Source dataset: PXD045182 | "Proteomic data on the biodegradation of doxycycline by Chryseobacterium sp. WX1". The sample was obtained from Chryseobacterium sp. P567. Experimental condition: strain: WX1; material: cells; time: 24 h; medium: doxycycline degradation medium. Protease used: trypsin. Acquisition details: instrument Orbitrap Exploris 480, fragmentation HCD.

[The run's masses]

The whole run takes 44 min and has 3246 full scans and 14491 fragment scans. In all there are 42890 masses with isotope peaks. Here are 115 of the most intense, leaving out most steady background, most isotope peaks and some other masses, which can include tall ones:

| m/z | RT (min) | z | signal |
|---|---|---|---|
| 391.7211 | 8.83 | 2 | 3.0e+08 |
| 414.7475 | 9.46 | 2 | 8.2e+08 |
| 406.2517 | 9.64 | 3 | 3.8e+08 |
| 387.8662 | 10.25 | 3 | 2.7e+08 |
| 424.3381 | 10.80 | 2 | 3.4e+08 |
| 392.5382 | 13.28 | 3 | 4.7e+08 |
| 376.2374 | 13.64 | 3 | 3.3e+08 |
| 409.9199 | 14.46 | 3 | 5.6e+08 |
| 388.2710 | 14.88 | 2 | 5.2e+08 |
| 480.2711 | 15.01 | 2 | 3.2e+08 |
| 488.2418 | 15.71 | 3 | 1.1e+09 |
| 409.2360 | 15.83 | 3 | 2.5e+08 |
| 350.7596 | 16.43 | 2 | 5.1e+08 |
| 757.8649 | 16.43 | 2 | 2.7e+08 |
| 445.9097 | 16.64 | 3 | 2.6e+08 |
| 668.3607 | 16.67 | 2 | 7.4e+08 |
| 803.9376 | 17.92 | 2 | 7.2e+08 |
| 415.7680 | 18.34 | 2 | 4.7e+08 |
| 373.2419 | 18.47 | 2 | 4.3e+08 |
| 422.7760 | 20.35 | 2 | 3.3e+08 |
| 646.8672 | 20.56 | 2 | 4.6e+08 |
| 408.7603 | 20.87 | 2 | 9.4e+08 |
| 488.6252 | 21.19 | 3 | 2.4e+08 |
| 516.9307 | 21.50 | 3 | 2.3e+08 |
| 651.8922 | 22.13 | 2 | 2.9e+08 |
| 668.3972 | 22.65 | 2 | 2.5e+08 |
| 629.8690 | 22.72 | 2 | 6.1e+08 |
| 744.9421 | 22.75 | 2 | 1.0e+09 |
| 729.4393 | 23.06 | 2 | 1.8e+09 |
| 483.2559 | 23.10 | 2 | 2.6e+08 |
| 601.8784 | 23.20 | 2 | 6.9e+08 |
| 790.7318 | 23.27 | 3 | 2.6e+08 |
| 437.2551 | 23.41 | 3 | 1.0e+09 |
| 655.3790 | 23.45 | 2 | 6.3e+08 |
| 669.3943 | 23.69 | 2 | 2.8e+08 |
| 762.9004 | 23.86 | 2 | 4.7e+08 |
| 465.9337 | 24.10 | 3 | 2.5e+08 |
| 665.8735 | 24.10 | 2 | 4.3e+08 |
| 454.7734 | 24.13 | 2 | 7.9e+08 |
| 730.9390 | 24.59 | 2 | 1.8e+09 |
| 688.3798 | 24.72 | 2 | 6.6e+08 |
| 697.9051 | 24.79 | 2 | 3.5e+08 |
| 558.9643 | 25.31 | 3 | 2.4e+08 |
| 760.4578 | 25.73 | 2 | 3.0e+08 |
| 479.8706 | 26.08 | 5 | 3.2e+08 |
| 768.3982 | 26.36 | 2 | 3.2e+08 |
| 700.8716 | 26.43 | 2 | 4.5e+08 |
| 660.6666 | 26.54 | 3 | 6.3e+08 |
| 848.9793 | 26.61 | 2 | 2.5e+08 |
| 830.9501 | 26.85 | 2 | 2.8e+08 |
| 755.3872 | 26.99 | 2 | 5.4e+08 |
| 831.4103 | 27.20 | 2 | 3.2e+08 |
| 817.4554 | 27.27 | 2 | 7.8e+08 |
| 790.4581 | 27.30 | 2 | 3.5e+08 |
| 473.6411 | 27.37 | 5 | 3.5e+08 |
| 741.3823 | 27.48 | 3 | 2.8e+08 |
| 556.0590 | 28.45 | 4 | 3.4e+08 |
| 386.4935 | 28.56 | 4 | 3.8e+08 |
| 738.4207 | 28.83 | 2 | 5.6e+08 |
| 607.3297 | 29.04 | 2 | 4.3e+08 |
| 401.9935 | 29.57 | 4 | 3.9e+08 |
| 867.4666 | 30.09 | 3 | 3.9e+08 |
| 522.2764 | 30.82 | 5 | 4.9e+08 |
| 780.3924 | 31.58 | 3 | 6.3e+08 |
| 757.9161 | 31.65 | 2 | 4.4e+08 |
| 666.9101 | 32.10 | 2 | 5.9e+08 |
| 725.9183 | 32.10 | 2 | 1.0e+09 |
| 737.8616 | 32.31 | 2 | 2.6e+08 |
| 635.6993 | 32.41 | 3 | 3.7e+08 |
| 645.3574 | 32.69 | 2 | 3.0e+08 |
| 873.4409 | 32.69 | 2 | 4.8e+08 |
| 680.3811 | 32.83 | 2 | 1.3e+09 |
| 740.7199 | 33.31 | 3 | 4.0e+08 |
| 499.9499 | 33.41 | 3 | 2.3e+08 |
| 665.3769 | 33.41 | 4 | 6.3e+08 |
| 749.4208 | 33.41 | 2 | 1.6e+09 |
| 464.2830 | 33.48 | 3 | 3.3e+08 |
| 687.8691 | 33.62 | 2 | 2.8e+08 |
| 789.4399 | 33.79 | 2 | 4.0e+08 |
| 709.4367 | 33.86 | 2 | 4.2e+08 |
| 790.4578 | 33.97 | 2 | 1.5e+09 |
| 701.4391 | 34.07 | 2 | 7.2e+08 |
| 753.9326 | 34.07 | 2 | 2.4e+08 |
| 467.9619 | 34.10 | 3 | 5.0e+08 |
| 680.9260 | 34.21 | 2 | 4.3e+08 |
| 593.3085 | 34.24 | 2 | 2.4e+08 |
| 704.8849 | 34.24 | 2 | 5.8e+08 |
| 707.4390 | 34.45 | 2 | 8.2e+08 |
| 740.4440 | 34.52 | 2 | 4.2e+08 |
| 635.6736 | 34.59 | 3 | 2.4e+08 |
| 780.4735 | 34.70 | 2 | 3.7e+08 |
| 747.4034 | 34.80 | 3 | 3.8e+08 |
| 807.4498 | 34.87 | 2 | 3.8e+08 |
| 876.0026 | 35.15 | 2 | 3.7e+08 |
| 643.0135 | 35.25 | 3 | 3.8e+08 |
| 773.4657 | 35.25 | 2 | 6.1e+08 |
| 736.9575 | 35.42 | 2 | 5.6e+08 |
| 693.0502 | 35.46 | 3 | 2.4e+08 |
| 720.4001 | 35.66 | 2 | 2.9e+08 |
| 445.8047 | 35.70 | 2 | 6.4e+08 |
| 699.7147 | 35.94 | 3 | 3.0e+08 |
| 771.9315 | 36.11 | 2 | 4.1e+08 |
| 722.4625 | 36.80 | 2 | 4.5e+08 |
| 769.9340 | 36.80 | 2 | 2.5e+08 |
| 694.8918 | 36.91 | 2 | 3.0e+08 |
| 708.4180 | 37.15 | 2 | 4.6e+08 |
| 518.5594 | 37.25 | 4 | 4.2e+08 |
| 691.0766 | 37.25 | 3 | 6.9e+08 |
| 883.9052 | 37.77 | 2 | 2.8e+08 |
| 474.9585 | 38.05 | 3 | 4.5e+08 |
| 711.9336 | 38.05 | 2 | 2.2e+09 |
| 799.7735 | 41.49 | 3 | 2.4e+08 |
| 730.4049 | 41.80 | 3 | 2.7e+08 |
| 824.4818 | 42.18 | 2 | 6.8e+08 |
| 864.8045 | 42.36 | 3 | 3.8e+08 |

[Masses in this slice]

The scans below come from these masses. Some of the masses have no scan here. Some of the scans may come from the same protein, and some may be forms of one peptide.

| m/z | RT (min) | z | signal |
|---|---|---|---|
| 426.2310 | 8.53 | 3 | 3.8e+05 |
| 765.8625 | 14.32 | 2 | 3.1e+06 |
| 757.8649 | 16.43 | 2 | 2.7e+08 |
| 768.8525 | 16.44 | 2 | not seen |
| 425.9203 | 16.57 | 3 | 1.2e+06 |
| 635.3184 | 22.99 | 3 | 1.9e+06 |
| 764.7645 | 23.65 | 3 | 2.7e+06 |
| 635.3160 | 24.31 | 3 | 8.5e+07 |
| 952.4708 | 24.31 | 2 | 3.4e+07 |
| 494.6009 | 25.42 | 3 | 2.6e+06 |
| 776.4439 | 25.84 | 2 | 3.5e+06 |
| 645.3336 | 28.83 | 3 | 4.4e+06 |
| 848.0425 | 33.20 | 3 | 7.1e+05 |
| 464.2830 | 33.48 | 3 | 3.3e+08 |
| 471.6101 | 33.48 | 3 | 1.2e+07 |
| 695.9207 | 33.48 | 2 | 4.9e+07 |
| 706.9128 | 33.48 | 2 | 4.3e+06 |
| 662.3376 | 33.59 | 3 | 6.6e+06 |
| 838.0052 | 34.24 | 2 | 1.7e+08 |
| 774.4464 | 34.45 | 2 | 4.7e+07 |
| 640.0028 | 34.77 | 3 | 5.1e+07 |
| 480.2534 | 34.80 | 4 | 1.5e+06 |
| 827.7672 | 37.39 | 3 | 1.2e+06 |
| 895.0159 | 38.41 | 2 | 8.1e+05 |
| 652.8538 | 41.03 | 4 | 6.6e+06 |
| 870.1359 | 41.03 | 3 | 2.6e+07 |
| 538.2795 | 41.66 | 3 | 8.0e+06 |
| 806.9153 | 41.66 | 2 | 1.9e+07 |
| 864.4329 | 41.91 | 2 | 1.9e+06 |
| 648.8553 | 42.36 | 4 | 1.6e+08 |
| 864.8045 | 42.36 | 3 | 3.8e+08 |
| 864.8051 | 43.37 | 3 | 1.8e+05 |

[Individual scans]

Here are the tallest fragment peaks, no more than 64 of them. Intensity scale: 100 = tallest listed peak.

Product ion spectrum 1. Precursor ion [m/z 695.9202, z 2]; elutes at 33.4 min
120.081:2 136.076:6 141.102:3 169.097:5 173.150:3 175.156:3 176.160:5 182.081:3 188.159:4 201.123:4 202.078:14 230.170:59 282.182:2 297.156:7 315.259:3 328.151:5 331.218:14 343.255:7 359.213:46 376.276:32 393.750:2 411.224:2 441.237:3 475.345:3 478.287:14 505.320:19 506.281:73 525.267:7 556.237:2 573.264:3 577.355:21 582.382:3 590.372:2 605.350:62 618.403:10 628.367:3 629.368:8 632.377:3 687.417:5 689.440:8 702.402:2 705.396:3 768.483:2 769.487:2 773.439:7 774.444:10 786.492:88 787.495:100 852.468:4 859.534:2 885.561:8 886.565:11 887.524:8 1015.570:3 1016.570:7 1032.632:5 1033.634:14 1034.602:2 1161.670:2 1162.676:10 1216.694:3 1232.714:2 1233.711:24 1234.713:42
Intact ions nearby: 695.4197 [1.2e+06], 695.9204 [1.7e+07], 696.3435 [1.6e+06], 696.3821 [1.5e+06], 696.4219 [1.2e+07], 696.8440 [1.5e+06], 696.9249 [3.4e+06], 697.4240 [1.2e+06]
Match: [TMT6plex]-EFVPAIEK[TMT6plex] [near certain]
Protein: Elongation factor G (fusA, A0A0N0ZTG8, Chryseobacterium indologenes)
Peaks accounted for: 120.081 -> immonium F; 141.102 -> int. PA-CO; 169.097 -> int. PA; 230.170 -> whole tag; 282.182 -> int. PAI; 331.218 -> a_1; 359.213 -> b_1; 376.276 -> y_1; 393.750 -> y_5++; 411.224 -> int. PAIE; 478.287 -> a_2; 505.320 -> y_2; 506.281 -> b_2; 577.355 -> a_3; 605.350 -> b_3; 618.403 -> y_3; 689.440 -> y_4; 702.402 -> b_4; 768.483 -> y_5-H2O; 773.439 -> b_5; 786.492 -> y_5; 885.561 -> y_6; 1015.570 -> b_7; 1032.632 -> y_7

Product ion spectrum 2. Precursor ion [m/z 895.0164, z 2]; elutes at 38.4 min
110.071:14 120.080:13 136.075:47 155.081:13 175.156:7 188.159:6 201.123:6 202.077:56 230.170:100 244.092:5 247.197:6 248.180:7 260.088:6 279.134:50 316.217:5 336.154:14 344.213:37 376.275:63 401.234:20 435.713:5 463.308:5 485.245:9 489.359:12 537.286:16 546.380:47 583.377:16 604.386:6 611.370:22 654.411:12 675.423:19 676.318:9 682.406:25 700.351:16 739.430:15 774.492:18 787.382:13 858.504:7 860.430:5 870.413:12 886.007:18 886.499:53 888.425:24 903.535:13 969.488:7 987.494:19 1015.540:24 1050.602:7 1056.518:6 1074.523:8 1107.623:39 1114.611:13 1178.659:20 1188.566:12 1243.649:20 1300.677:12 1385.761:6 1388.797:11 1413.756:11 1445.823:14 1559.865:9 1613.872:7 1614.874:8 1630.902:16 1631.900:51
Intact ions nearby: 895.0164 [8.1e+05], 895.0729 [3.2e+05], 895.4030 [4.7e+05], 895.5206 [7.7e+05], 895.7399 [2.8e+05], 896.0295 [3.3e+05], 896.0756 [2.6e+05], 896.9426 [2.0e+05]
Match: [TMT6plex]-NGPLAGFEVEGIK[TMT6plex] [near certain]
Protein: Elongation factor G (fusA, A0A0N0ZTG8, Chryseobacterium indologenes)
Peaks accounted for: 120.080 -> immonium F; 155.081 -> int. GP; 230.170 -> whole tag; 316.217 -> a_1; 344.213 -> b_1; 376.275 -> y_1; 401.234 -> b_2; 489.359 -> y_2; 546.380 -> y_3; 583.377 -> a_4; 611.370 -> b_4; 654.411 -> a_5; 675.423 -> y_4; 682.406 -> b_5; 739.430 -> b_6; 774.492 -> y_5; 858.504 -> a_7; 886.007 -> prec-H2O++; 886.499 -> b_7; 903.535 -> y_6; 1015.540 -> b_8; 1050.602 -> y_7; 1107.623 -> y_8; 1114.611 -> b_9; 1178.659 -> y_9; 1243.649 -> b_10; 1300.677 -> b_11; 1385.761 -> a_12; 1388.797 -> y_11; 1413.756 -> b_12; 1445.823 -> y_12

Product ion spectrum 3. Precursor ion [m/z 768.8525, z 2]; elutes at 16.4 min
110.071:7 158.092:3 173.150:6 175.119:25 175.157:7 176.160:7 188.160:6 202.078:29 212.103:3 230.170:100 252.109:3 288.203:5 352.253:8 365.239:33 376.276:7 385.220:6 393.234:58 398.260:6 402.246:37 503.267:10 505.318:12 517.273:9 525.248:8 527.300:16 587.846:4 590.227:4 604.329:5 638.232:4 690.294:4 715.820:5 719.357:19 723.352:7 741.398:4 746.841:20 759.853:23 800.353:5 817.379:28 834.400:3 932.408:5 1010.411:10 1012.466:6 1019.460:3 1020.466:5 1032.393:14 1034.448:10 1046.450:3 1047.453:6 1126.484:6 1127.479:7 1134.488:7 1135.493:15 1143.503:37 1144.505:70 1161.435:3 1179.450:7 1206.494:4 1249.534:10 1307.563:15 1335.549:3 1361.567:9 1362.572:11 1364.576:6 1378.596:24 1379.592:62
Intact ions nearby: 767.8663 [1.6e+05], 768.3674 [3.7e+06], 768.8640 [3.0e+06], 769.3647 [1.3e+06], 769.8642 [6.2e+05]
Match: not identified

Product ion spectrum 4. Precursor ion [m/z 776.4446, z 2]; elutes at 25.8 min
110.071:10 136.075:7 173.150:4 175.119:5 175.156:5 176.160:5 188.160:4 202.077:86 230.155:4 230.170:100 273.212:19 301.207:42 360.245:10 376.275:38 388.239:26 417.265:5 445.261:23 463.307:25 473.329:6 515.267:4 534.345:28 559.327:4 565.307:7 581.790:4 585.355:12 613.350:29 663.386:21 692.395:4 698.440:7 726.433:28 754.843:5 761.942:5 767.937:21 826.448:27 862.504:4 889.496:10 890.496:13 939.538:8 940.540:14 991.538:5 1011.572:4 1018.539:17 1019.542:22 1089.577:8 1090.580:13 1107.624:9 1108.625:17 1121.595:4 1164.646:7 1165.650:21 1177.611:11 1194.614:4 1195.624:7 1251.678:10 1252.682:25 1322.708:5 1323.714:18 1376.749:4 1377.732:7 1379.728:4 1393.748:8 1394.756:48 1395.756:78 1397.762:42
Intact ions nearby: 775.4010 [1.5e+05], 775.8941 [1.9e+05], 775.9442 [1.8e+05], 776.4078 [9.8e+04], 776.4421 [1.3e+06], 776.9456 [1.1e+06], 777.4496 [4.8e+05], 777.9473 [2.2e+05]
Match: [TMT6plex]-ASGPALYEASK[TMT6plex] [near certain]
Protein: UDP-N-acetylglucosamine--N-acetylmuramyl-(pentapeptide) pyrophosphoryl-undecaprenol N-acetylglucosamine transferase (murG, A0AAD0YXQ0, Chryseobacterium indologenes)
Peaks accounted for: 136.075 -> immonium Y; 230.170 -> whole tag; 273.212 -> a_1; 301.207 -> b_1; 360.245 -> a_2; 376.275 -> y_1; 388.239 -> b_2; 417.265 -> a_3; 445.261 -> b_3; 463.307 -> y_2; 534.345 -> y_3; 585.355 -> a_5; 613.350 -> b_5; 663.386 -> y_4; 698.440 -> a_6; 726.433 -> b_6; 826.448 -> y_5; 889.496 -> b_7; 939.538 -> y_6; 1018.539 -> b_8; 1019.542 -> b_8 iso1; 1089.577 -> b_9; 1107.624 -> y_8; 1164.646 -> y_9; 1251.678 -> y_10

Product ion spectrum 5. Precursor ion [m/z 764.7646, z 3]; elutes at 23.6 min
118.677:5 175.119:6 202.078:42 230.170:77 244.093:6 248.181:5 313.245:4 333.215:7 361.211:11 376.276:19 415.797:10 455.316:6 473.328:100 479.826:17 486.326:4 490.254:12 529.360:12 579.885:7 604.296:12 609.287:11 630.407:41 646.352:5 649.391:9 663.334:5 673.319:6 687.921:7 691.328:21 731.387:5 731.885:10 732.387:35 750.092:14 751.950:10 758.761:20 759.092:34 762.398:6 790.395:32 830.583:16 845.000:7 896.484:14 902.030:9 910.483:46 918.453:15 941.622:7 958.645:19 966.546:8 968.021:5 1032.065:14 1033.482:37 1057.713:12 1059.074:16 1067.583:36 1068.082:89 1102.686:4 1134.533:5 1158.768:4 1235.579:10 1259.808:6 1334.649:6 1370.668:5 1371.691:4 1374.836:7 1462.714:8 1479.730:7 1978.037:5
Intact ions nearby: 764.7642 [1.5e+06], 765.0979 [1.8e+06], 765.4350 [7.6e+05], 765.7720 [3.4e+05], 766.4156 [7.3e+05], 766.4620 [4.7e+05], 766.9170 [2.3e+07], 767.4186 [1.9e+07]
Match: [TMT6plex]-MENSVQDTTVQK[TMT6plex]PK[TMT6plex] [near certain]
Protein: Lipoyl synthase (lipA, A0A1Z3VXC1, Chryseobacterium indologenes)
Peaks accounted for: 230.170 -> whole tag; 244.093 -> int. EN; 333.215 -> a_1; 361.211 -> b_1; 376.276 -> y_1; 415.797 -> y_3++; 455.316 -> y_2-H2O; 473.328 -> y_2; 479.826 -> y_4++; 486.326 -> int. QK[TMT6plex]; 490.254 -> b_2; 529.360 -> y_5++; 579.885 -> y_6++; 604.296 -> b_3; 630.407 -> y_7++; 663.334 -> a_4; 673.319 -> b_4-H2O; 687.921 -> y_8++; 691.328 -> b_4; 751.950 -> y_9++; 758.761 -> prec-H2O+++; 759.092 -> prec-NH3+++; 762.398 -> a_5; 790.395 -> b_5; 830.583 -> y_3; 845.000 -> y_11++; 902.030 -> y_12++; 910.483 -> b_12++; 918.453 -> b_6; 941.622 -> y_4-NH3; 958.645 -> y_4; 966.546 -> y_13++; 1033.482 -> b_7; 1057.713 -> y_5; 1134.533 -> b_8; 1158.768 -> y_6; 1235.579 -> b_9; 1259.808 -> y_7; 1334.649 -> b_10; 1374.836 -> y_8; 1462.714 -> b_11

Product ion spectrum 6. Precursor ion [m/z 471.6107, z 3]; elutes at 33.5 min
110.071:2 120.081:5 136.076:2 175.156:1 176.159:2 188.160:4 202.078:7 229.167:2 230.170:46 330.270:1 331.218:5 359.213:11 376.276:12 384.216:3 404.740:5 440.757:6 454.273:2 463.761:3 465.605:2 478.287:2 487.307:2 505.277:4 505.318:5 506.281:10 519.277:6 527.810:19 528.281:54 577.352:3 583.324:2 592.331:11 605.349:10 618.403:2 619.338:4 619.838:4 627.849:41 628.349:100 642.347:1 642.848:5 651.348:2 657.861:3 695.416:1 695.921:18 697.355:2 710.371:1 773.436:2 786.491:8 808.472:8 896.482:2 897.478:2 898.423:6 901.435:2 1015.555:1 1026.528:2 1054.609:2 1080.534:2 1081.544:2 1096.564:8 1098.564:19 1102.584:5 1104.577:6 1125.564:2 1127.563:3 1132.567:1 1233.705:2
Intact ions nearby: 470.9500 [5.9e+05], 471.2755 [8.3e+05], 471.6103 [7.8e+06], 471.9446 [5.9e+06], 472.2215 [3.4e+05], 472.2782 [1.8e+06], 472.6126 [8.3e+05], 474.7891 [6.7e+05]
Against scan 1, the neutral mass is about 21.98 Da heavier. Shared peaks include scan 1's b_1, b_2, b_3, b_5 and y_1. Shifted by that mass, divided by the ion's charge: scan 1's y_5 to 808.472, y_5++ to 404.740, y_7 to 1054.609.
Match: [TMT6plex]-EFVPAIEK[TMT6plex] plus a sodium ion in place of a proton (+21.982 Da), site not determined [very likely]
Protein: Elongation factor G (fusA, A0A0N0ZTG8, Chryseobacterium indologenes)
Peaks accounted for: 120.081 -> immonium F; 230.170 -> whole tag; 331.218 -> a_1; 359.213 -> b_1; 376.276 -> y_1; 404.740 -> y_5++; 454.273 -> y_6++; 465.605 -> prec-H2O+++; 478.287 -> a_2; 506.281 -> b_2; 527.810 -> y_7++; 577.352 -> a_3; 605.349 -> b_3; 773.436 -> b_5; 808.472 -> y_5; 1054.609 -> y_7

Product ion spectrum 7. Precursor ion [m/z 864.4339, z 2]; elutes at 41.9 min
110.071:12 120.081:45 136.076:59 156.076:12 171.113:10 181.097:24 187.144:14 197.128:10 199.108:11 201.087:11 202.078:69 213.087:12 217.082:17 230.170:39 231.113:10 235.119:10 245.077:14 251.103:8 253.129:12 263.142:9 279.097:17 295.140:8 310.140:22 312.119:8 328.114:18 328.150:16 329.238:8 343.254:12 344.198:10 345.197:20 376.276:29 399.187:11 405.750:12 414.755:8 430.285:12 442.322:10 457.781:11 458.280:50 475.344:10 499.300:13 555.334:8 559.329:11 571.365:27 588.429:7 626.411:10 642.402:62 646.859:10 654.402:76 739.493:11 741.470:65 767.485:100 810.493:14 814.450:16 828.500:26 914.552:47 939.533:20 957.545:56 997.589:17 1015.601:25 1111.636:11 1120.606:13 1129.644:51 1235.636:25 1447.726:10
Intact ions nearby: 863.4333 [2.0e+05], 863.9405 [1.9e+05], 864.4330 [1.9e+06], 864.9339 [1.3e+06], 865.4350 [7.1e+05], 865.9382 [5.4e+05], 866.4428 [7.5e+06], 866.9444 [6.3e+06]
Match: [TMT6plex]-LVEAVSEYDETLM [near certain]
Protein: Elongation factor G (fusA, A0A0N0ZTG8, Chryseobacterium indologenes)
Peaks accounted for: 136.076 -> immonium Y; 230.170 -> whole tag; 263.142 -> y_2; 343.254 -> b_1; 442.322 -> b_2; 571.365 -> b_3; 642.402 -> b_4; 741.470 -> b_5; 810.493 -> b_6-H2O; 828.500 -> b_6; 939.533 -> b_7-H2O; 957.545 -> b_7; 1120.606 -> b_8; 1235.636 -> b_9; 1447.726 -> b_11-H2O

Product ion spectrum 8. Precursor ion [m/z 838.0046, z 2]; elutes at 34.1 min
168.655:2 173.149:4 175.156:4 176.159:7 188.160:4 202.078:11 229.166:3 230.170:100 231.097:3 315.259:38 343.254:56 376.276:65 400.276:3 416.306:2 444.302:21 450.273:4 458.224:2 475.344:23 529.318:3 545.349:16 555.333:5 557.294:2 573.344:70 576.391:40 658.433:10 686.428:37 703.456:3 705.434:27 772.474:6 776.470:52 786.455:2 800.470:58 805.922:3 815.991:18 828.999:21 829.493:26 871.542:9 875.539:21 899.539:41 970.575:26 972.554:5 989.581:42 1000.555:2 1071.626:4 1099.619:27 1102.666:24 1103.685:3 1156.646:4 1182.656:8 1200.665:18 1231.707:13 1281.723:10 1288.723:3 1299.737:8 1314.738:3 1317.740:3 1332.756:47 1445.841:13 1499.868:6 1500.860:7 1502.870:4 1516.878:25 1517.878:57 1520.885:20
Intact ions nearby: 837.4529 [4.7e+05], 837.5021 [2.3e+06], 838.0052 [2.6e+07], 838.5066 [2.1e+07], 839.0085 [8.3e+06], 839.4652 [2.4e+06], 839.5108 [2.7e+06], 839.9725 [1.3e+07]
Match: [TMT6plex]-ITEINVAETVK[TMT6plex] [near certain]
Protein: Signal recognition particle protein (ffh, A0A411DI84, Chryseobacterium indologenes)
Peaks accounted for: 230.170 -> whole tag; 231.097 -> int. TE; 315.259 -> a_1; 343.254 -> b_1; 376.276 -> y_1; 416.306 -> a_2; 444.302 -> b_2; 458.224 -> int. TEIN; 475.344 -> y_2; 545.349 -> a_3; 555.333 -> b_3-H2O; 573.344 -> b_3; 576.391 -> y_3; 658.433 -> a_4; 686.428 -> b_4; 705.434 -> y_4; 772.474 -> a_5; 776.470 -> y_5; 800.470 -> b_5; 828.999 -> prec-H2O++; 829.493 -> prec-NH3++; 871.542 -> a_6; 875.539 -> y_6; 899.539 -> b_6; 970.575 -> b_7; 972.554 -> y_7-NH3; 989.581 -> y_7; 1071.626 -> a_8; 1099.619 -> b_8; 1102.666 -> y_8; 1182.656 -> b_9-H2O; 1200.665 -> b_9; 1231.707 -> y_9; 1281.723 -> b_10-H2O; 1299.737 -> b_10; 1314.738 -> y_10-H2O; 1332.756 -> y_10

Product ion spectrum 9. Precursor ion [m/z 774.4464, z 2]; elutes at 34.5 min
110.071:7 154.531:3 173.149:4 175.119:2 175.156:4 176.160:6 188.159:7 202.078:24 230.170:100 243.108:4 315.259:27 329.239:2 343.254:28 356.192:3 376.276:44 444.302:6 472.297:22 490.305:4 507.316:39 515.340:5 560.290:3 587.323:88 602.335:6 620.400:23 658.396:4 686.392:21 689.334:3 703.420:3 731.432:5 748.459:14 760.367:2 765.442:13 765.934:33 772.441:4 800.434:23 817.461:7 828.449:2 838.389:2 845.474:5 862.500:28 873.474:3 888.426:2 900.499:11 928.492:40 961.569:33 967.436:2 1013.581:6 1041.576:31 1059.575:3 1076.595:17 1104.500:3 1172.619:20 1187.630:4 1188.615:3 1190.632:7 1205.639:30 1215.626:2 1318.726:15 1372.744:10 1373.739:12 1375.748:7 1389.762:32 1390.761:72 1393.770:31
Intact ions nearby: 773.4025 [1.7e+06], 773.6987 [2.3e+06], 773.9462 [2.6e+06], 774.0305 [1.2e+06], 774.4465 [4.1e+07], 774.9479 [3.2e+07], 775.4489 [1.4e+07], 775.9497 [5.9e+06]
Match: [TMT6plex]-IEDVNQLMK[TMT6plex] [near certain]
Protein: Signal recognition particle protein (ffh, A0A411DI84, Chryseobacterium indologenes)
Peaks accounted for: 230.170 -> whole tag; 243.108 -> int. NQ; 315.259 -> a_1; 343.254 -> b_1; 356.192 -> int. NQL; 376.276 -> y_1; 444.302 -> a_2; 472.297 -> b_2; 507.316 -> y_2; 587.323 -> b_3; 620.400 -> y_3; 658.396 -> a_4; 686.392 -> b_4; 731.432 -> y_4-NH3; 748.459 -> y_4; 765.442 -> prec-H2O++; 765.934 -> prec-NH3++; 772.441 -> a_5; 800.434 -> b_5; 845.474 -> y_5-NH3; 862.500 -> y_5; 900.499 -> a_6; 928.492 -> b_6; 961.569 -> y_6; 1013.581 -> a_7; 1041.576 -> b_7; 1059.575 -> y_7-NH3; 1076.595 -> y_7; 1172.619 -> b_8; 1187.630 -> y_8-H2O; 1188.615 -> y_8-NH3; 1205.639 -> y_8

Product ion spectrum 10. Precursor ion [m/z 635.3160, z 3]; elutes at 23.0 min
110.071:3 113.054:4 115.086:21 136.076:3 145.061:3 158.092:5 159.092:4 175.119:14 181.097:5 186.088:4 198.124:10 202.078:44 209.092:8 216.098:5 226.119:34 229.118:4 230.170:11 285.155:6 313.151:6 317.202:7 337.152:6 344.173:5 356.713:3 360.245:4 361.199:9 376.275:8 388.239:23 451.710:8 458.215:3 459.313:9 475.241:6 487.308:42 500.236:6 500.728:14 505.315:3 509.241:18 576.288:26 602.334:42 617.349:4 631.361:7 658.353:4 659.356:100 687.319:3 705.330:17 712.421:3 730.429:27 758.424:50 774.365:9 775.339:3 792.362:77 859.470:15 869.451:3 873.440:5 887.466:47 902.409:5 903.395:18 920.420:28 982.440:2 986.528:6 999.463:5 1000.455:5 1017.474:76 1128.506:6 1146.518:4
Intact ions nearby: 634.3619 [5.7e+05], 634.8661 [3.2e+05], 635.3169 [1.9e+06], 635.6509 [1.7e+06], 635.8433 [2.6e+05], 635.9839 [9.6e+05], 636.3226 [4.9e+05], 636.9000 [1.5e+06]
Match: [TMT6plex]-SAVDGVEPQSETNWR [near certain]
Protein: Elongation factor G (fusA, A0A0N0ZTG8, Chryseobacterium indologenes)
Peaks accounted for: 158.092 -> y_1-NH3; 159.092 -> immonium W; 175.119 -> y_1; 198.124 -> int. PQ-CO; 216.098 -> int. QS; 226.119 -> int. PQ; 229.118 -> int. VE; 230.170 -> whole tag; 313.151 -> int. PQS; 317.202 -> b_1; 344.173 -> y_2-NH3; 360.245 -> a_2; 361.199 -> y_2; 388.239 -> b_2; 451.710 -> y_7-H2O++; 458.215 -> y_3-NH3; 459.313 -> a_3; 475.241 -> y_3; 487.308 -> b_3; 500.236 -> y_8-H2O++; 500.728 -> y_8-NH3++; 509.241 -> y_8++; 576.288 -> y_4; 602.334 -> b_4; 631.361 -> a_5; 659.356 -> b_5; 687.319 -> y_5-H2O; 705.330 -> y_5; 730.429 -> a_6; 758.424 -> b_6; 775.339 -> y_6-NH3; 792.362 -> y_6; 859.470 -> a_7; 869.451 -> b_7-H2O; 887.466 -> b_7; 902.409 -> y_7-H2O; 903.395 -> y_7-NH3; 920.420 -> y_7; 999.463 -> y_8-H2O; 1000.455 -> y_8-NH3; 1017.474 -> y_8; 1128.506 -> y_9-H2O; 1146.518 -> y_9

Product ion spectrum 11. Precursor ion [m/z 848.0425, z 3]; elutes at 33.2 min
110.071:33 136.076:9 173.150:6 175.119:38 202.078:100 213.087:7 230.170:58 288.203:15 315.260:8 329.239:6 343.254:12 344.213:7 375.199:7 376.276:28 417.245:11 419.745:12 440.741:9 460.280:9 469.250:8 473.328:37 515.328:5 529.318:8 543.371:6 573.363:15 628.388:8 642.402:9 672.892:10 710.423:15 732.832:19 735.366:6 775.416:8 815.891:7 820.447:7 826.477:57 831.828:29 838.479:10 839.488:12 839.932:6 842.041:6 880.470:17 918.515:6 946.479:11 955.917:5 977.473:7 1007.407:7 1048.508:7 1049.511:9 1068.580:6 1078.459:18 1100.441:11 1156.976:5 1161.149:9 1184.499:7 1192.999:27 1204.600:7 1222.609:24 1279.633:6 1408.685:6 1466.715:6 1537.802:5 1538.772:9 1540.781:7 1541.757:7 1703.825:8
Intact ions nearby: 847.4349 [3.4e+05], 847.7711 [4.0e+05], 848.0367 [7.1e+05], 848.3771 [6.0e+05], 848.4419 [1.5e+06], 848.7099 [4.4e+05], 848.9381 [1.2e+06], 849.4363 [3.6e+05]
Match: [TMT6plex]-IGEVHDGASTMDWMEQEAER and a sodium ion in place of a proton (+21.982 Da), position not fixed by the fragments [toss-up]
Protein: Elongation factor G (fusA, A0A0N0ZTG8, Chryseobacterium indologenes), if the peptide is right
Peaks accounted for: 110.071 -> immonium H; 175.119 -> y_1; 230.170 -> whole tag; 315.260 -> a_1; 343.254 -> b_1; 375.199 -> y_3; 440.741 -> b_6++; 469.250 -> b_7++; 529.318 -> b_3; 628.388 -> b_4; 732.832 -> b_12++; 831.828 -> y_14++; 842.041 -> prec-H2O+++; 880.470 -> b_6; 955.917 -> b_15++; 1007.407 -> y_17++; 1078.459 -> y_8; 1100.441 -> y_19++; 1184.499 -> b_19++

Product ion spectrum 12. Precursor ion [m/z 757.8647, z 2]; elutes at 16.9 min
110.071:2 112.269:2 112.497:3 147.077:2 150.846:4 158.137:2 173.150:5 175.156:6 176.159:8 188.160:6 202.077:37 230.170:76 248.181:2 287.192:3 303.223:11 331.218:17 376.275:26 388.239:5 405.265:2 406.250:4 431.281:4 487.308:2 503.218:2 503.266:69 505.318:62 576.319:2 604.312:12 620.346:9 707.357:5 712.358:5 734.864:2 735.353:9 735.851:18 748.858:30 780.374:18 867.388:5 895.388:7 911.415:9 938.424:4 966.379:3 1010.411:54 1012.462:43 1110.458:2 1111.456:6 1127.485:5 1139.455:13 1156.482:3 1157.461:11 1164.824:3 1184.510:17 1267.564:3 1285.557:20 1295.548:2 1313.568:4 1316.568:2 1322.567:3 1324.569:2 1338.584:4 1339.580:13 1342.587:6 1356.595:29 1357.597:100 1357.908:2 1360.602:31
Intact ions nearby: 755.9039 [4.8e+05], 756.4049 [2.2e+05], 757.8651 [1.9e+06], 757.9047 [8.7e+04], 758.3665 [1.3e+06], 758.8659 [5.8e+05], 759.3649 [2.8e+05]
Match: [TMT6plex]-TGDTMC[Carbamidomethyl]DEK[TMT6plex] [near certain]
Protein: Elongation factor G (fusA, A0A0N0ZTG8, Chryseobacterium indologenes)
Peaks accounted for: 230.170 -> whole tag; 303.223 -> a_1; 331.218 -> b_1; 376.275 -> y_1; 388.239 -> b_2; 487.308 -> y_2-H2O; 503.266 -> b_3; 505.318 -> y_2; 576.319 -> a_4; 604.312 -> b_4; 620.346 -> y_3; 707.357 -> a_5; 735.353 -> b_5; 748.858 -> prec-H2O++; 780.374 -> y_4; 867.388 -> a_6; 895.388 -> b_6; 911.415 -> y_5; 1010.411 -> b_7; 1012.462 -> y_6; 1110.458 -> y_7-NH3; 1111.456 -> a_8; 1127.485 -> y_7; 1139.455 -> b_8; 1184.510 -> y_8

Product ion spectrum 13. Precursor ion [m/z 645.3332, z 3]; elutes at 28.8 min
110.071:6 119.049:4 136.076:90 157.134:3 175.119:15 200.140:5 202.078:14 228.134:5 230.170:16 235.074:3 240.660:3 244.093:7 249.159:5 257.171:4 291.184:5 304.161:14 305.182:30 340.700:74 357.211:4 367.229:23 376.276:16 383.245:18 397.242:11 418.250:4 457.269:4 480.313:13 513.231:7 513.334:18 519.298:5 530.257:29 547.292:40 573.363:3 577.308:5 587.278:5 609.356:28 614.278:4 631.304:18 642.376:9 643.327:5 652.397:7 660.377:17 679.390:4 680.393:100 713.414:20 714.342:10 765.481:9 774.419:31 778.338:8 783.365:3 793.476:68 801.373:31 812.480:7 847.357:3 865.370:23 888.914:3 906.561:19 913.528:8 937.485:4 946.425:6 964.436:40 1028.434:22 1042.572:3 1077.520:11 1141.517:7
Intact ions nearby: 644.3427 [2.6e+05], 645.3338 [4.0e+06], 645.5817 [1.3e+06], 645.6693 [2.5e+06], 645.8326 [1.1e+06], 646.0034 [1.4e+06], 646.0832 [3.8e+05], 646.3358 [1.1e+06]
Match: [TMT6plex]-HIEAIIYSM[Oxidation]TPEER [near certain]
Protein: Signal recognition particle protein (ffh, A0A411DI84, Chryseobacterium indologenes)
Peaks accounted for: 110.071 -> immonium H; 136.076 -> immonium Y; 175.119 -> y_1; 230.170 -> whole tag; 235.074 -> int. SM[Oxidation]; 240.660 -> b_2++; 304.161 -> y_2; 305.182 -> b_3++; 340.700 -> b_4++; 367.229 -> b_1; 397.242 -> b_5++; 480.313 -> b_2; 513.231 -> y_4-NH3; 530.257 -> y_4; 609.356 -> b_3; 614.278 -> y_5-NH3; 631.304 -> y_5; 652.397 -> a_4; 680.393 -> b_4; 714.342 -> y_6-CH4SO; 765.481 -> a_5; 778.338 -> y_6; 793.476 -> b_5; 801.373 -> y_7-CH4SO; 847.357 -> y_7-H2O; 865.370 -> y_7; 906.561 -> b_6; 964.436 -> y_8-CH4SO; 1028.434 -> y_8; 1077.520 -> y_9-CH4SO; 1141.517 -> y_9

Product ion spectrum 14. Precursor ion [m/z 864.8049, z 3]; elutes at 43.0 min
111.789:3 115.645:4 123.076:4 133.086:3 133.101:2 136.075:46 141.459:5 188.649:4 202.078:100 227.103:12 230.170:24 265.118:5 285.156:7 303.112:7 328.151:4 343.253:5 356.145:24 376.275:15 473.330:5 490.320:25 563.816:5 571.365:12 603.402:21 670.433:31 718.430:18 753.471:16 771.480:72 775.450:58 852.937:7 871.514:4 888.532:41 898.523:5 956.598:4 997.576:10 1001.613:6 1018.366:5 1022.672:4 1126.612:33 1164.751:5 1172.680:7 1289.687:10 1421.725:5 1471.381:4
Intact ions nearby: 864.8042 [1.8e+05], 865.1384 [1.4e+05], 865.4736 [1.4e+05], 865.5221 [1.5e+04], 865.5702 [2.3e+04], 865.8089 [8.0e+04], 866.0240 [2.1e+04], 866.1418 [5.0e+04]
Match: [TMT6plex]-LEVVTPEEYMGNIIGDLNK[TMT6plex] [near certain]
Protein: Elongation factor G (fusA, A0A0N0ZTG8, Chryseobacterium indologenes)
Peaks accounted for: 136.075 -> immonium Y; 227.103 -> int. PE; 230.170 -> whole tag; 285.156 -> int. GNI; 303.112 -> int. MGN; 328.151 -> int. TPE; 343.253 -> b_1; 356.145 -> int. PEE; 376.275 -> y_1; 490.320 -> y_2; 571.365 -> b_3; 603.402 -> y_3; 670.433 -> b_4; 718.430 -> y_4; 753.471 -> b_5-H2O; 771.480 -> b_5; 775.450 -> y_5; 871.514 -> y_6-NH3; 888.532 -> y_6; 997.576 -> b_7; 1001.613 -> y_7; 1126.612 -> b_8; 1172.680 -> y_9; 1289.687 -> b_9

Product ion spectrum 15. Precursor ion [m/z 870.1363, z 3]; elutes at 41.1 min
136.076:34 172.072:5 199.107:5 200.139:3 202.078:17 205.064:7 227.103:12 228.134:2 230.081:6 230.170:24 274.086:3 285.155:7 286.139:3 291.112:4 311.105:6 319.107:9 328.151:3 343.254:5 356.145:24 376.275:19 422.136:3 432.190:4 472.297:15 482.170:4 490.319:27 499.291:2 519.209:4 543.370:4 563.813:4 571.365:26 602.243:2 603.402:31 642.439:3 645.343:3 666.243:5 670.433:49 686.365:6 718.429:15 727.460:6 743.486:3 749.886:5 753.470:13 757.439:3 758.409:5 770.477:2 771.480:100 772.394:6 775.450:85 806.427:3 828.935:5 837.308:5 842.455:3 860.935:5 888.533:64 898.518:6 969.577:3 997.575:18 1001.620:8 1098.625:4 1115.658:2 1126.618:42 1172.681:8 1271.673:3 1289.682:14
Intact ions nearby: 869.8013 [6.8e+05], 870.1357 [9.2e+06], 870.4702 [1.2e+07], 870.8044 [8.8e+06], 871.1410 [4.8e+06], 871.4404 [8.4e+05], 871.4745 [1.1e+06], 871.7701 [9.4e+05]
Compared with scan 14, this peptide measures about 15.99 Da heavier. Recurring here: scan 14's y_1, y_2, y_3, y_4, y_5, y_6, y_7 and y_9.
Match: [TMT6plex]-LEVVTPEEYM[Oxidation]GNIIGDLNK[TMT6plex] [near certain]
Protein: Elongation factor G (fusA, A0A0N0ZTG8, Chryseobacterium indologenes)
Peaks accounted for: 136.076 -> immonium Y; 172.072 -> int. GN; 199.107 -> int. TP; 200.139 -> int. NI-CO; 205.064 -> int. M[Oxidation]G; 227.103 -> int. PE; 228.134 -> int. NI; 230.170 -> whole tag; 285.155 -> int. GNI; 286.139 -> int. IGD; 311.105 -> int. YM[Oxidation]; 319.107 -> int. M[Oxidation]GN; 328.151 -> int. TPE; 343.254 -> b_1; 356.145 -> int. PEE; 376.275 -> y_1; 432.190 -> int. M[Oxidation]GNI; 472.297 -> b_2; 482.170 -> int. YM[Oxidation]GN; 490.319 -> y_2; 519.209 -> int. PEEY; 543.370 -> a_3; 571.365 -> b_3; 603.402 -> y_3; 642.439 -> a_4; 666.243 -> int. PEEYM[Oxidation]; 670.433 -> b_4; 718.429 -> y_4; 743.486 -> a_5; 753.470 -> b_5-H2O; 757.439 -> y_5-H2O; 771.480 -> b_5; 775.450 -> y_5; 888.533 -> y_6; 969.577 -> a_7; 997.575 -> b_7; 1001.620 -> y_7; 1098.625 -> y_8-NH3; 1115.658 -> y_8; 1126.618 -> b_8; 1172.681 -> y_9; 1271.673 -> b_9-H2O; 1289.682 -> b_9

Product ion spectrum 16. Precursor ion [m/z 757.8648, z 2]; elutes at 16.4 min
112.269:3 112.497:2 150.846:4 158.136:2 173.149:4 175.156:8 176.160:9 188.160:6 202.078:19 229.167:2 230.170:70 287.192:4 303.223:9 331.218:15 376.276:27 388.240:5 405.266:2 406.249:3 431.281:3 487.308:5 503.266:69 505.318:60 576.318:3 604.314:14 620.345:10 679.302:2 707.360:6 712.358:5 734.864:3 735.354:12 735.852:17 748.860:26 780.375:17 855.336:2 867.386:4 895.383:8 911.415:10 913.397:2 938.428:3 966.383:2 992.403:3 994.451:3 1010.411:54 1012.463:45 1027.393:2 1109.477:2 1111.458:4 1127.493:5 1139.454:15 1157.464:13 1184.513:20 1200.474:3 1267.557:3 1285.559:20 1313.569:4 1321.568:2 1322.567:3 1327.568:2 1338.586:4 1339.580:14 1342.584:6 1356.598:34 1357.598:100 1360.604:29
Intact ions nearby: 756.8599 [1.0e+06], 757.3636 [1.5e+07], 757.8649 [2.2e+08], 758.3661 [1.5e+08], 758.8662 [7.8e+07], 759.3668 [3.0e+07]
The same precursor as scan 12. The peaks in common include that scan's y_1, y_2, y_3, y_4, y_5, y_6, y_7 and y_8.
Match: [TMT6plex]-TGDTMC[Carbamidomethyl]DEK[TMT6plex] [near certain]
Protein: Elongation factor G (fusA, A0A0N0ZTG8, Chryseobacterium indologenes)
Peaks accounted for: 230.170 -> whole tag; 303.223 -> a_1; 331.218 -> b_1; 376.276 -> y_1; 388.240 -> b_2; 487.308 -> y_2-H2O; 503.266 -> b_3; 505.318 -> y_2; 576.318 -> a_4; 604.314 -> b_4; 620.345 -> y_3; 707.360 -> a_5; 735.354 -> b_5; 748.860 -> prec-H2O++; 780.375 -> y_4; 867.386 -> a_6; 895.383 -> b_6; 911.415 -> y_5; 992.403 -> b_7-H2O; 994.451 -> y_6-H2O; 1010.411 -> b_7; 1012.463 -> y_6; 1109.477 -> y_7-H2O; 1111.458 -> a_8; 1127.493 -> y_7; 1139.454 -> b_8; 1184.513 -> y_8

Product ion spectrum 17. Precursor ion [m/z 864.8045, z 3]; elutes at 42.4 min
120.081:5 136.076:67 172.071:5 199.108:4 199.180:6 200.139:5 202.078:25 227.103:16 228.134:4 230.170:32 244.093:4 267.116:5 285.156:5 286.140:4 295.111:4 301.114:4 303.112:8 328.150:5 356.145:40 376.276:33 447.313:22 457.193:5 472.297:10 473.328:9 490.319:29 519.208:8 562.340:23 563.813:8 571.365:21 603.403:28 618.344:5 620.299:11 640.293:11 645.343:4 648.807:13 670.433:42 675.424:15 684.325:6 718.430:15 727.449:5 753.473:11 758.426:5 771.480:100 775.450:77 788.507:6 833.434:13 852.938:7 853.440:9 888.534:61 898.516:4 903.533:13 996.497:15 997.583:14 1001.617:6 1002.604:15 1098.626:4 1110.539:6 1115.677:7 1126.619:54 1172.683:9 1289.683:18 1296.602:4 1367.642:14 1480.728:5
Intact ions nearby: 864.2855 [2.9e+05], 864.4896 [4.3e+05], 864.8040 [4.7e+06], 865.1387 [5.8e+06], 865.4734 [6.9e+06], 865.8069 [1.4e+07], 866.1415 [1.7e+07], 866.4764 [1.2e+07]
The same precursor as scan 14. Recurring here: that scan's y_1, y_2, y_3, y_4, y_5, y_6, y_7 and y_9.
Match: [TMT6plex]-LEVVTPEEYMGNIIGDLNK[TMT6plex] [near certain]
Protein: Elongation factor G (fusA, A0A0N0ZTG8, Chryseobacterium indologenes)
Peaks accounted for: 136.076 -> immonium Y; 172.071 -> int. GN; 199.108 -> int. TP; 200.139 -> int. NI-CO; 227.103 -> int. PE; 228.134 -> int. NI; 230.170 -> whole tag; 267.116 -> int. YM-CO; 285.156 -> int. GNI; 286.140 -> int. IGD; 295.111 -> int. YM; 303.112 -> int. MGN; 328.150 -> int. TPE; 356.145 -> int. PEE; 376.276 -> y_1; 457.193 -> int. TPEE; 472.297 -> b_2; 490.319 -> y_2; 519.208 -> int. PEEY; 571.365 -> b_3; 603.403 -> y_3; 670.433 -> b_4; 718.430 -> y_4; 753.473 -> b_5-H2O; 758.426 -> y_5-NH3; 771.480 -> b_5; 775.450 -> y_5; 888.534 -> y_6; 997.583 -> b_7; 1001.617 -> y_7; 1098.626 -> y_8-NH3; 1126.619 -> b_8; 1172.683 -> y_9; 1289.683 -> b_9

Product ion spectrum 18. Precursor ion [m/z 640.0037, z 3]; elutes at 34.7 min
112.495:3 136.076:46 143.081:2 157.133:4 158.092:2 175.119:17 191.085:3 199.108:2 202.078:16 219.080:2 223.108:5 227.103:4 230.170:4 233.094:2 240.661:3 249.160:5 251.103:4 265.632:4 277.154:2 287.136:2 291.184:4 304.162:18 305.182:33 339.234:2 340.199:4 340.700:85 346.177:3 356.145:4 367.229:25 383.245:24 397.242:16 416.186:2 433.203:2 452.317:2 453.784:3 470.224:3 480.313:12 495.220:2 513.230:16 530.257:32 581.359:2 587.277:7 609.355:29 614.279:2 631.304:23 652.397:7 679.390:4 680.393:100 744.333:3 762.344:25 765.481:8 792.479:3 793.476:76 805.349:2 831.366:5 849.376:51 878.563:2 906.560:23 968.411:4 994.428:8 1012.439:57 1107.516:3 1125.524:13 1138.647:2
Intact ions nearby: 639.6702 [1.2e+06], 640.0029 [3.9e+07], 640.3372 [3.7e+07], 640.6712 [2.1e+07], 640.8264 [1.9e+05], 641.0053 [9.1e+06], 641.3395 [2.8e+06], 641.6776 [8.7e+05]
Against scan 13, this peptide measures about 15.99 Da lighter. Shared peaks include that scan's b_4++, b_5, b_5++, b_6, y_1, y_2, y_4 and y_5. Shifted by that mass: scan 13's y_6 to 762.344, y_7 to 849.376, y_8 to 1012.439, y_9 to 1125.524.
Match: [TMT6plex]-HIEAIIYSMTPEER [near certain]
Protein: Signal recognition particle protein (ffh, A0A411DI84, Chryseobacterium indologenes)
Peaks accounted for: 136.076 -> immonium Y; 158.092 -> y_1-NH3; 175.119 -> y_1; 191.085 -> int. SM-CO; 199.108 -> int. TP; 219.080 -> int. SM; 223.108 -> int. YS-CO; 227.103 -> int. PE; 230.170 -> whole tag; 233.094 -> int. MT; 240.661 -> b_2++; 249.160 -> int. IY-CO; 251.103 -> int. YS; 265.632 -> y_4++; 277.154 -> int. IY; 287.136 -> y_2-NH3; 304.162 -> y_2; 305.182 -> b_3++; 339.234 -> a_1; 340.700 -> b_4++; 356.145 -> int. PEE; 367.229 -> b_1; 397.242 -> b_5++; 416.186 -> y_7-H2O++; 433.203 -> y_3; 452.317 -> a_2; 453.784 -> b_6++; 480.313 -> b_2; 513.230 -> y_4-NH3; 530.257 -> y_4; 581.359 -> a_3; 609.355 -> b_3; 614.279 -> y_5-NH3; 631.304 -> y_5; 652.397 -> a_4; 680.393 -> b_4; 744.333 -> y_6-H2O; 762.344 -> y_6; 765.481 -> a_5; 793.476 -> b_5; 831.366 -> y_7-H2O; 849.376 -> y_7; 878.563 -> a_6; 906.560 -> b_6; 994.428 -> y_8-H2O; 1012.439 -> y_8; 1107.516 -> y_9-H2O; 1125.524 -> y_9; 1138.647 -> b_8-H2O

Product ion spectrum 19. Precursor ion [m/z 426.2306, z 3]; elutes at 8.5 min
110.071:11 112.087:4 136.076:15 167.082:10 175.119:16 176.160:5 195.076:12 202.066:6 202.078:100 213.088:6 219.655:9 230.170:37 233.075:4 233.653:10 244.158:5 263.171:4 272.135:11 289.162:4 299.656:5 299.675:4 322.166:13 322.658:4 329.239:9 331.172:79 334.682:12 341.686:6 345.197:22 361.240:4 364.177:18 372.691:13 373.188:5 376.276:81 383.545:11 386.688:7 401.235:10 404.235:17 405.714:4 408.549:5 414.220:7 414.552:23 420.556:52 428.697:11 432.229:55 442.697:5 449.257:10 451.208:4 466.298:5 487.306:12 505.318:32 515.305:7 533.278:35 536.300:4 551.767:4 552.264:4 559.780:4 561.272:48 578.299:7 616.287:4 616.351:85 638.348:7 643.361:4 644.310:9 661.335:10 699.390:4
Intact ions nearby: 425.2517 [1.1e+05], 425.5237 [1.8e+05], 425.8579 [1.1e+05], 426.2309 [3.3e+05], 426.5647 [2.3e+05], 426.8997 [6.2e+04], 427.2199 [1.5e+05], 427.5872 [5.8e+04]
Match: unassigned

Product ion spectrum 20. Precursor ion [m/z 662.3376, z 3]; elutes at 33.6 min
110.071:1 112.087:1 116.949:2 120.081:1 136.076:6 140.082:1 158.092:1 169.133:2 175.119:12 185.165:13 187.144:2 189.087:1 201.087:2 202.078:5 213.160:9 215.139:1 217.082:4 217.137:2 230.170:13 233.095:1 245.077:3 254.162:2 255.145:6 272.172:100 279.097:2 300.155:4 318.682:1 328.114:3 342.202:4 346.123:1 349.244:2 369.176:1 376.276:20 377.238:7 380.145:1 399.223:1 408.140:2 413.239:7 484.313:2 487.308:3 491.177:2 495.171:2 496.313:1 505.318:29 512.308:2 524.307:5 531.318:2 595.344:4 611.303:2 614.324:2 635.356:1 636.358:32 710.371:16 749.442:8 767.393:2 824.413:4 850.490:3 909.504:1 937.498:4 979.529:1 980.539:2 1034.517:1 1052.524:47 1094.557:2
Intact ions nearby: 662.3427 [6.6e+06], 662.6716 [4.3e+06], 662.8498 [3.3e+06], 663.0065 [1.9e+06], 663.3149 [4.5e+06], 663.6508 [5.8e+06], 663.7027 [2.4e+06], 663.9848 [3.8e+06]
Match: LVEAVSEYDETLMEK[TMT6plex] [near certain]
Protein: Elongation factor G (fusA, A0A0N0ZTG8, Chryseobacterium indologenes)
Peaks accounted for: 136.076 -> immonium Y; 185.165 -> a_2; 213.160 -> b_2; 230.170 -> whole tag; 300.155 -> int. VEA; 318.682 -> y_3++; 328.114 -> int. DET-H2O; 342.202 -> b_3; 346.123 -> int. DET; 376.276 -> y_1; 380.145 -> int. SEY; 399.223 -> int. VEAV; 408.140 -> int. EYD; 413.239 -> b_4; 484.313 -> a_5; 487.308 -> y_2-H2O; 495.171 -> int. SEYD; 505.318 -> y_2; 512.308 -> b_5; 636.358 -> y_3; 710.371 -> b_7-H2O; 749.442 -> y_4; 850.490 -> y_5; 979.529 -> y_6; 1094.557 -> y_7

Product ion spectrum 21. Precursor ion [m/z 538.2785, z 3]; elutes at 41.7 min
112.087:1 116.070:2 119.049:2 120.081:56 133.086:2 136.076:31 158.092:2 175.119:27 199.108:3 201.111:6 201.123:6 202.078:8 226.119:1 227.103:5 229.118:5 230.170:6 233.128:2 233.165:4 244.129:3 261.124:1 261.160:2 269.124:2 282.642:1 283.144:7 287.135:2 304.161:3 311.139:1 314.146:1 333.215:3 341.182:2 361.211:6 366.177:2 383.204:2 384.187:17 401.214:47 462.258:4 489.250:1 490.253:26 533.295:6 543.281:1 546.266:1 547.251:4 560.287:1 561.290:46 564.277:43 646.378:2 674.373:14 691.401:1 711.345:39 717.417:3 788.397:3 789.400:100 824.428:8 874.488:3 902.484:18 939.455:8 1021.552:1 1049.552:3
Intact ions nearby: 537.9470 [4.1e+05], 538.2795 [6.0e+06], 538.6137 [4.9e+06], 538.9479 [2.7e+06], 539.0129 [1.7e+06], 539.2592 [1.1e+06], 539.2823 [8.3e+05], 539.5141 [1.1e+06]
Match: [TMT6plex]-MEALDLFYPER [near certain]
Protein: Signal recognition particle protein (ffh, A0A411DI84, Chryseobacterium indologenes)
Peaks accounted for: 112.087 -> immonium R-NH3; 120.081 -> immonium F; 136.076 -> immonium Y; 158.092 -> y_1-NH3; 175.119 -> y_1; 199.108 -> int. PE-CO; 201.111 -> y_3++; 201.123 -> int. LD-CO; 227.103 -> int. PE; 229.118 -> int. LD; 230.170 -> whole tag; 233.128 -> int. YP-CO; 233.165 -> int. LF-CO; 261.124 -> int. YP; 261.160 -> int. LF; 282.642 -> y_4++; 283.144 -> int. FY-CO; 287.135 -> y_2-NH3; 304.161 -> y_2; 311.139 -> int. FY; 333.215 -> a_1; 361.211 -> b_1; 383.204 -> y_3-H2O; 384.187 -> y_3-NH3; 401.214 -> y_3; 462.258 -> a_2; 490.253 -> b_2; 533.295 -> a_3; 543.281 -> b_3-H2O; 546.266 -> y_4-H2O; 547.251 -> y_4-NH3; 561.290 -> b_3; 564.277 -> y_4; 646.378 -> a_4; 674.373 -> b_4; 711.345 -> y_5; 789.400 -> b_5; 824.428 -> y_6; 874.488 -> a_6; 902.484 -> b_6; 939.455 -> y_7; 1021.552 -> a_7; 1049.552 -> b_7

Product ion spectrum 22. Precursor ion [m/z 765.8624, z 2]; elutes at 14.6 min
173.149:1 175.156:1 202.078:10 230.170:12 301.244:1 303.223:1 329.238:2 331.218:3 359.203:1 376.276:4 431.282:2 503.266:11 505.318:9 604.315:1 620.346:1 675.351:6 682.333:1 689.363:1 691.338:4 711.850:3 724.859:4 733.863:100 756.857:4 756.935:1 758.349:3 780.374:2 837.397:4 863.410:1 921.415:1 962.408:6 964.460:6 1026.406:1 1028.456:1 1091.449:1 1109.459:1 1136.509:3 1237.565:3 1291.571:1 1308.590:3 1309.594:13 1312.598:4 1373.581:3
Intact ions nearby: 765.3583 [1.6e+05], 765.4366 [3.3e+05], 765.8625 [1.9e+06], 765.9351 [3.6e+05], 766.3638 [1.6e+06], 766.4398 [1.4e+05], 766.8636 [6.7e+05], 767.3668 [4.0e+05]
Against scan 16, this peptide measures about 16.00 Da heavier. The peaks in common include that scan's b_1, b_3, b_4, y_1, y_2, y_3 and y_4. Moved by the same mass: scan 16's b_7 to 1026.406, y_6 to 1028.456.
Match: [TMT6plex]-TGDTM[Oxidation]C[Carbamidomethyl]DEK[TMT6plex] [near certain]
Protein: Elongation factor G (fusA, A0A0N0ZTG8, Chryseobacterium indologenes)
Peaks accounted for: 230.170 -> whole tag; 303.223 -> a_1; 331.218 -> b_1; 376.276 -> y_1; 503.266 -> b_3; 505.318 -> y_2; 604.315 -> b_4; 620.346 -> y_3; 733.863 -> prec-CH4SO++; 756.857 -> prec-H2O++; 780.374 -> y_4; 863.410 -> y_5-CH4SO; 962.408 -> b_7-CH4SO; 964.460 -> y_6-CH4SO; 1026.406 -> b_7; 1028.456 -> y_6; 1091.449 -> b_8-CH4SO; 1136.509 -> y_8-CH4SO

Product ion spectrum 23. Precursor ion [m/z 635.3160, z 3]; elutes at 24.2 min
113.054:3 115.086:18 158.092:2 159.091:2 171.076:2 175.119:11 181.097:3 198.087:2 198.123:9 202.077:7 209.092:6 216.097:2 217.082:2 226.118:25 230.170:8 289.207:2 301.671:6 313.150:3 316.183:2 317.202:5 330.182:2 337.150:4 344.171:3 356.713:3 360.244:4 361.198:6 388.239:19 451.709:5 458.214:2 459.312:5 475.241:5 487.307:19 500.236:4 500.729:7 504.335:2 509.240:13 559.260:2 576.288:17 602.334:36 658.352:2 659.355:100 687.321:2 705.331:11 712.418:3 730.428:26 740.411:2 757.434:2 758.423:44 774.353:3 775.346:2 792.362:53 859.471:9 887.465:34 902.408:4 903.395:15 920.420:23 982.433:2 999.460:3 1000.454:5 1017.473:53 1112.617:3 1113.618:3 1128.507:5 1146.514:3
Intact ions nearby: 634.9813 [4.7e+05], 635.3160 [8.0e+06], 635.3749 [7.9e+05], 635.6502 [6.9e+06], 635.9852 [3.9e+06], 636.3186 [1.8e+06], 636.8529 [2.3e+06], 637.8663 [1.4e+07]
Same precursor as scan 10. Shared peaks include scan 10's y_3, y_4, y_5, y_6, y_7, y_8, y_8++ and y_9.
Match: [TMT6plex]-SAVDGVEPQSETNWR [near certain]
Protein: Elongation factor G (fusA, A0A0N0ZTG8, Chryseobacterium indologenes)
Peaks accounted for: 158.092 -> y_1-NH3; 159.091 -> immonium W; 175.119 -> y_1; 198.087 -> int. QS-H2O; 198.123 -> int. PQ-CO; 216.097 -> int. QS; 217.082 -> int. SE; 226.118 -> int. PQ; 230.170 -> whole tag; 289.207 -> a_1; 313.150 -> int. PQS; 317.202 -> b_1; 344.171 -> y_2-NH3; 360.244 -> a_2; 361.198 -> y_2; 388.239 -> b_2; 451.709 -> y_7-H2O++; 458.214 -> y_3-NH3; 459.312 -> a_3; 475.241 -> y_3; 487.307 -> b_3; 500.236 -> y_8-H2O++; 500.729 -> y_8-NH3++; 509.240 -> y_8++; 559.260 -> y_4-NH3; 576.288 -> y_4; 602.334 -> b_4; 659.355 -> b_5; 687.321 -> y_5-H2O; 705.331 -> y_5; 730.428 -> a_6; 740.411 -> b_6-H2O; 758.423 -> b_6; 774.353 -> y_6-H2O; 792.362 -> y_6; 859.471 -> a_7; 887.465 -> b_7; 902.408 -> y_7-H2O; 903.395 -> y_7-NH3; 920.420 -> y_7; 999.460 -> y_8-H2O; 1000.454 -> y_8-NH3; 1017.473 -> y_8; 1128.507 -> y_9-H2O; 1146.514 -> y_9

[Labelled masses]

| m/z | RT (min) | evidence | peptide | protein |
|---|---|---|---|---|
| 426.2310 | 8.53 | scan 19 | no label | - |
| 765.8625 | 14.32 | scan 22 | [TMT6plex]-TGDTM[Oxidation]C[Carbamidomethyl]DEK[TMT6plex] | fusA |
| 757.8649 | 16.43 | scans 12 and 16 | [TMT6plex]-TGDTMC[Carbamidomethyl]DEK[TMT6plex] | fusA |
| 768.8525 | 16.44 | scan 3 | no label | - |
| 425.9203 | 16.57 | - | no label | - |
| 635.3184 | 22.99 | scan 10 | [TMT6plex]-SAVDGVEPQSETNWR | fusA |
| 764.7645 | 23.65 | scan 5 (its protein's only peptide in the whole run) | [TMT6plex]-MENSVQDTTVQK[TMT6plex]PK[TMT6plex] | lipA (rests on one peptide) |
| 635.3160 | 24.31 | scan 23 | [TMT6plex]-SAVDGVEPQSETNWR | fusA |
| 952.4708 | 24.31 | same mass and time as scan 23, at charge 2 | [TMT6plex]-SAVDGVEPQSETNWR | fusA |
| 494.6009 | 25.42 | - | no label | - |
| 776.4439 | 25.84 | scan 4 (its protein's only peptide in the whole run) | [TMT6plex]-ASGPALYEASK[TMT6plex] | murG (rests on one peptide) |
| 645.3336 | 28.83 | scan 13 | [TMT6plex]-HIEAIIYSM[Oxidation]TPEER | ffh |
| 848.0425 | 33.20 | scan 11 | [TMT6plex]-IGEVHDGASTMDWMEQEAER with a sodium ion in place of a proton (+21.982 Da) (unlocalised) (only a guess) | fusA, if the peptide is right |
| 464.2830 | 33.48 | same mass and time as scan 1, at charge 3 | [TMT6plex]-EFVPAIEK[TMT6plex] | fusA |
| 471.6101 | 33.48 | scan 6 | [TMT6plex]-EFVPAIEK[TMT6plex] with a sodium ion in place of a proton (+21.982 Da) (unlocalised) | fusA |
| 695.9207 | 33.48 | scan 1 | [TMT6plex]-EFVPAIEK[TMT6plex] | fusA |
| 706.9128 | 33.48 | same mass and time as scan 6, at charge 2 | [TMT6plex]-EFVPAIEK[TMT6plex] with a sodium ion in place of a proton (+21.982 Da); the site is not settled | fusA |
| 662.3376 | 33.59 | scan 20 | LVEAVSEYDETLMEK[TMT6plex] | fusA |
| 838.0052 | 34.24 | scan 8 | [TMT6plex]-ITEINVAETVK[TMT6plex] | ffh |
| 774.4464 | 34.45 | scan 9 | [TMT6plex]-IEDVNQLMK[TMT6plex] | ffh |
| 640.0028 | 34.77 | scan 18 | [TMT6plex]-HIEAIIYSMTPEER | ffh |
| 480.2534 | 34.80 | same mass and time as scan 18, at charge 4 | [TMT6plex]-HIEAIIYSMTPEER | ffh |
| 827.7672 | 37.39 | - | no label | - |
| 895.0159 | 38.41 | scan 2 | [TMT6plex]-NGPLAGFEVEGIK[TMT6plex] | fusA |
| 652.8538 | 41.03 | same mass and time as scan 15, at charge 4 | [TMT6plex]-LEVVTPEEYM[Oxidation]GNIIGDLNK[TMT6plex] | fusA |
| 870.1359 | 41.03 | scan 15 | [TMT6plex]-LEVVTPEEYM[Oxidation]GNIIGDLNK[TMT6plex] | fusA |
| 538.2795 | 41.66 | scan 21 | [TMT6plex]-MEALDLFYPER | ffh |
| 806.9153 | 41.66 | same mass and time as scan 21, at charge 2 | [TMT6plex]-MEALDLFYPER | ffh |
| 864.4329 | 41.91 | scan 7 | [TMT6plex]-LVEAVSEYDETLM | fusA |
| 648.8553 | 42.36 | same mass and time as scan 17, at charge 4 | [TMT6plex]-LEVVTPEEYMGNIIGDLNK[TMT6plex] | fusA |
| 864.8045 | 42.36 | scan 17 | [TMT6plex]-LEVVTPEEYMGNIIGDLNK[TMT6plex] | fusA |
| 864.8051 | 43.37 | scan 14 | [TMT6plex]-LEVVTPEEYMGNIIGDLNK[TMT6plex] | fusA |

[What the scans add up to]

- Scans 1, 2, 6, 7, 10, 12, 14, 15, 16, 17, 20, 22 and 23: 7 peptides of Elongation factor G (fusA, A0A0N0ZTG8, Chryseobacterium indologenes). These scans cover residues 118-132, 226-240, 397-405, 549-556, 564-576 and 620-638 of its 705 residues. Scan 11 may belong here too.
- Scans 8, 9, 13, 18 and 21: 4 peptides of Signal recognition particle protein (ffh, A0A411DI84, Chryseobacterium indologenes). These scans cover residues 22-32, 278-288, 371-384 and 406-414 of its 453 residues.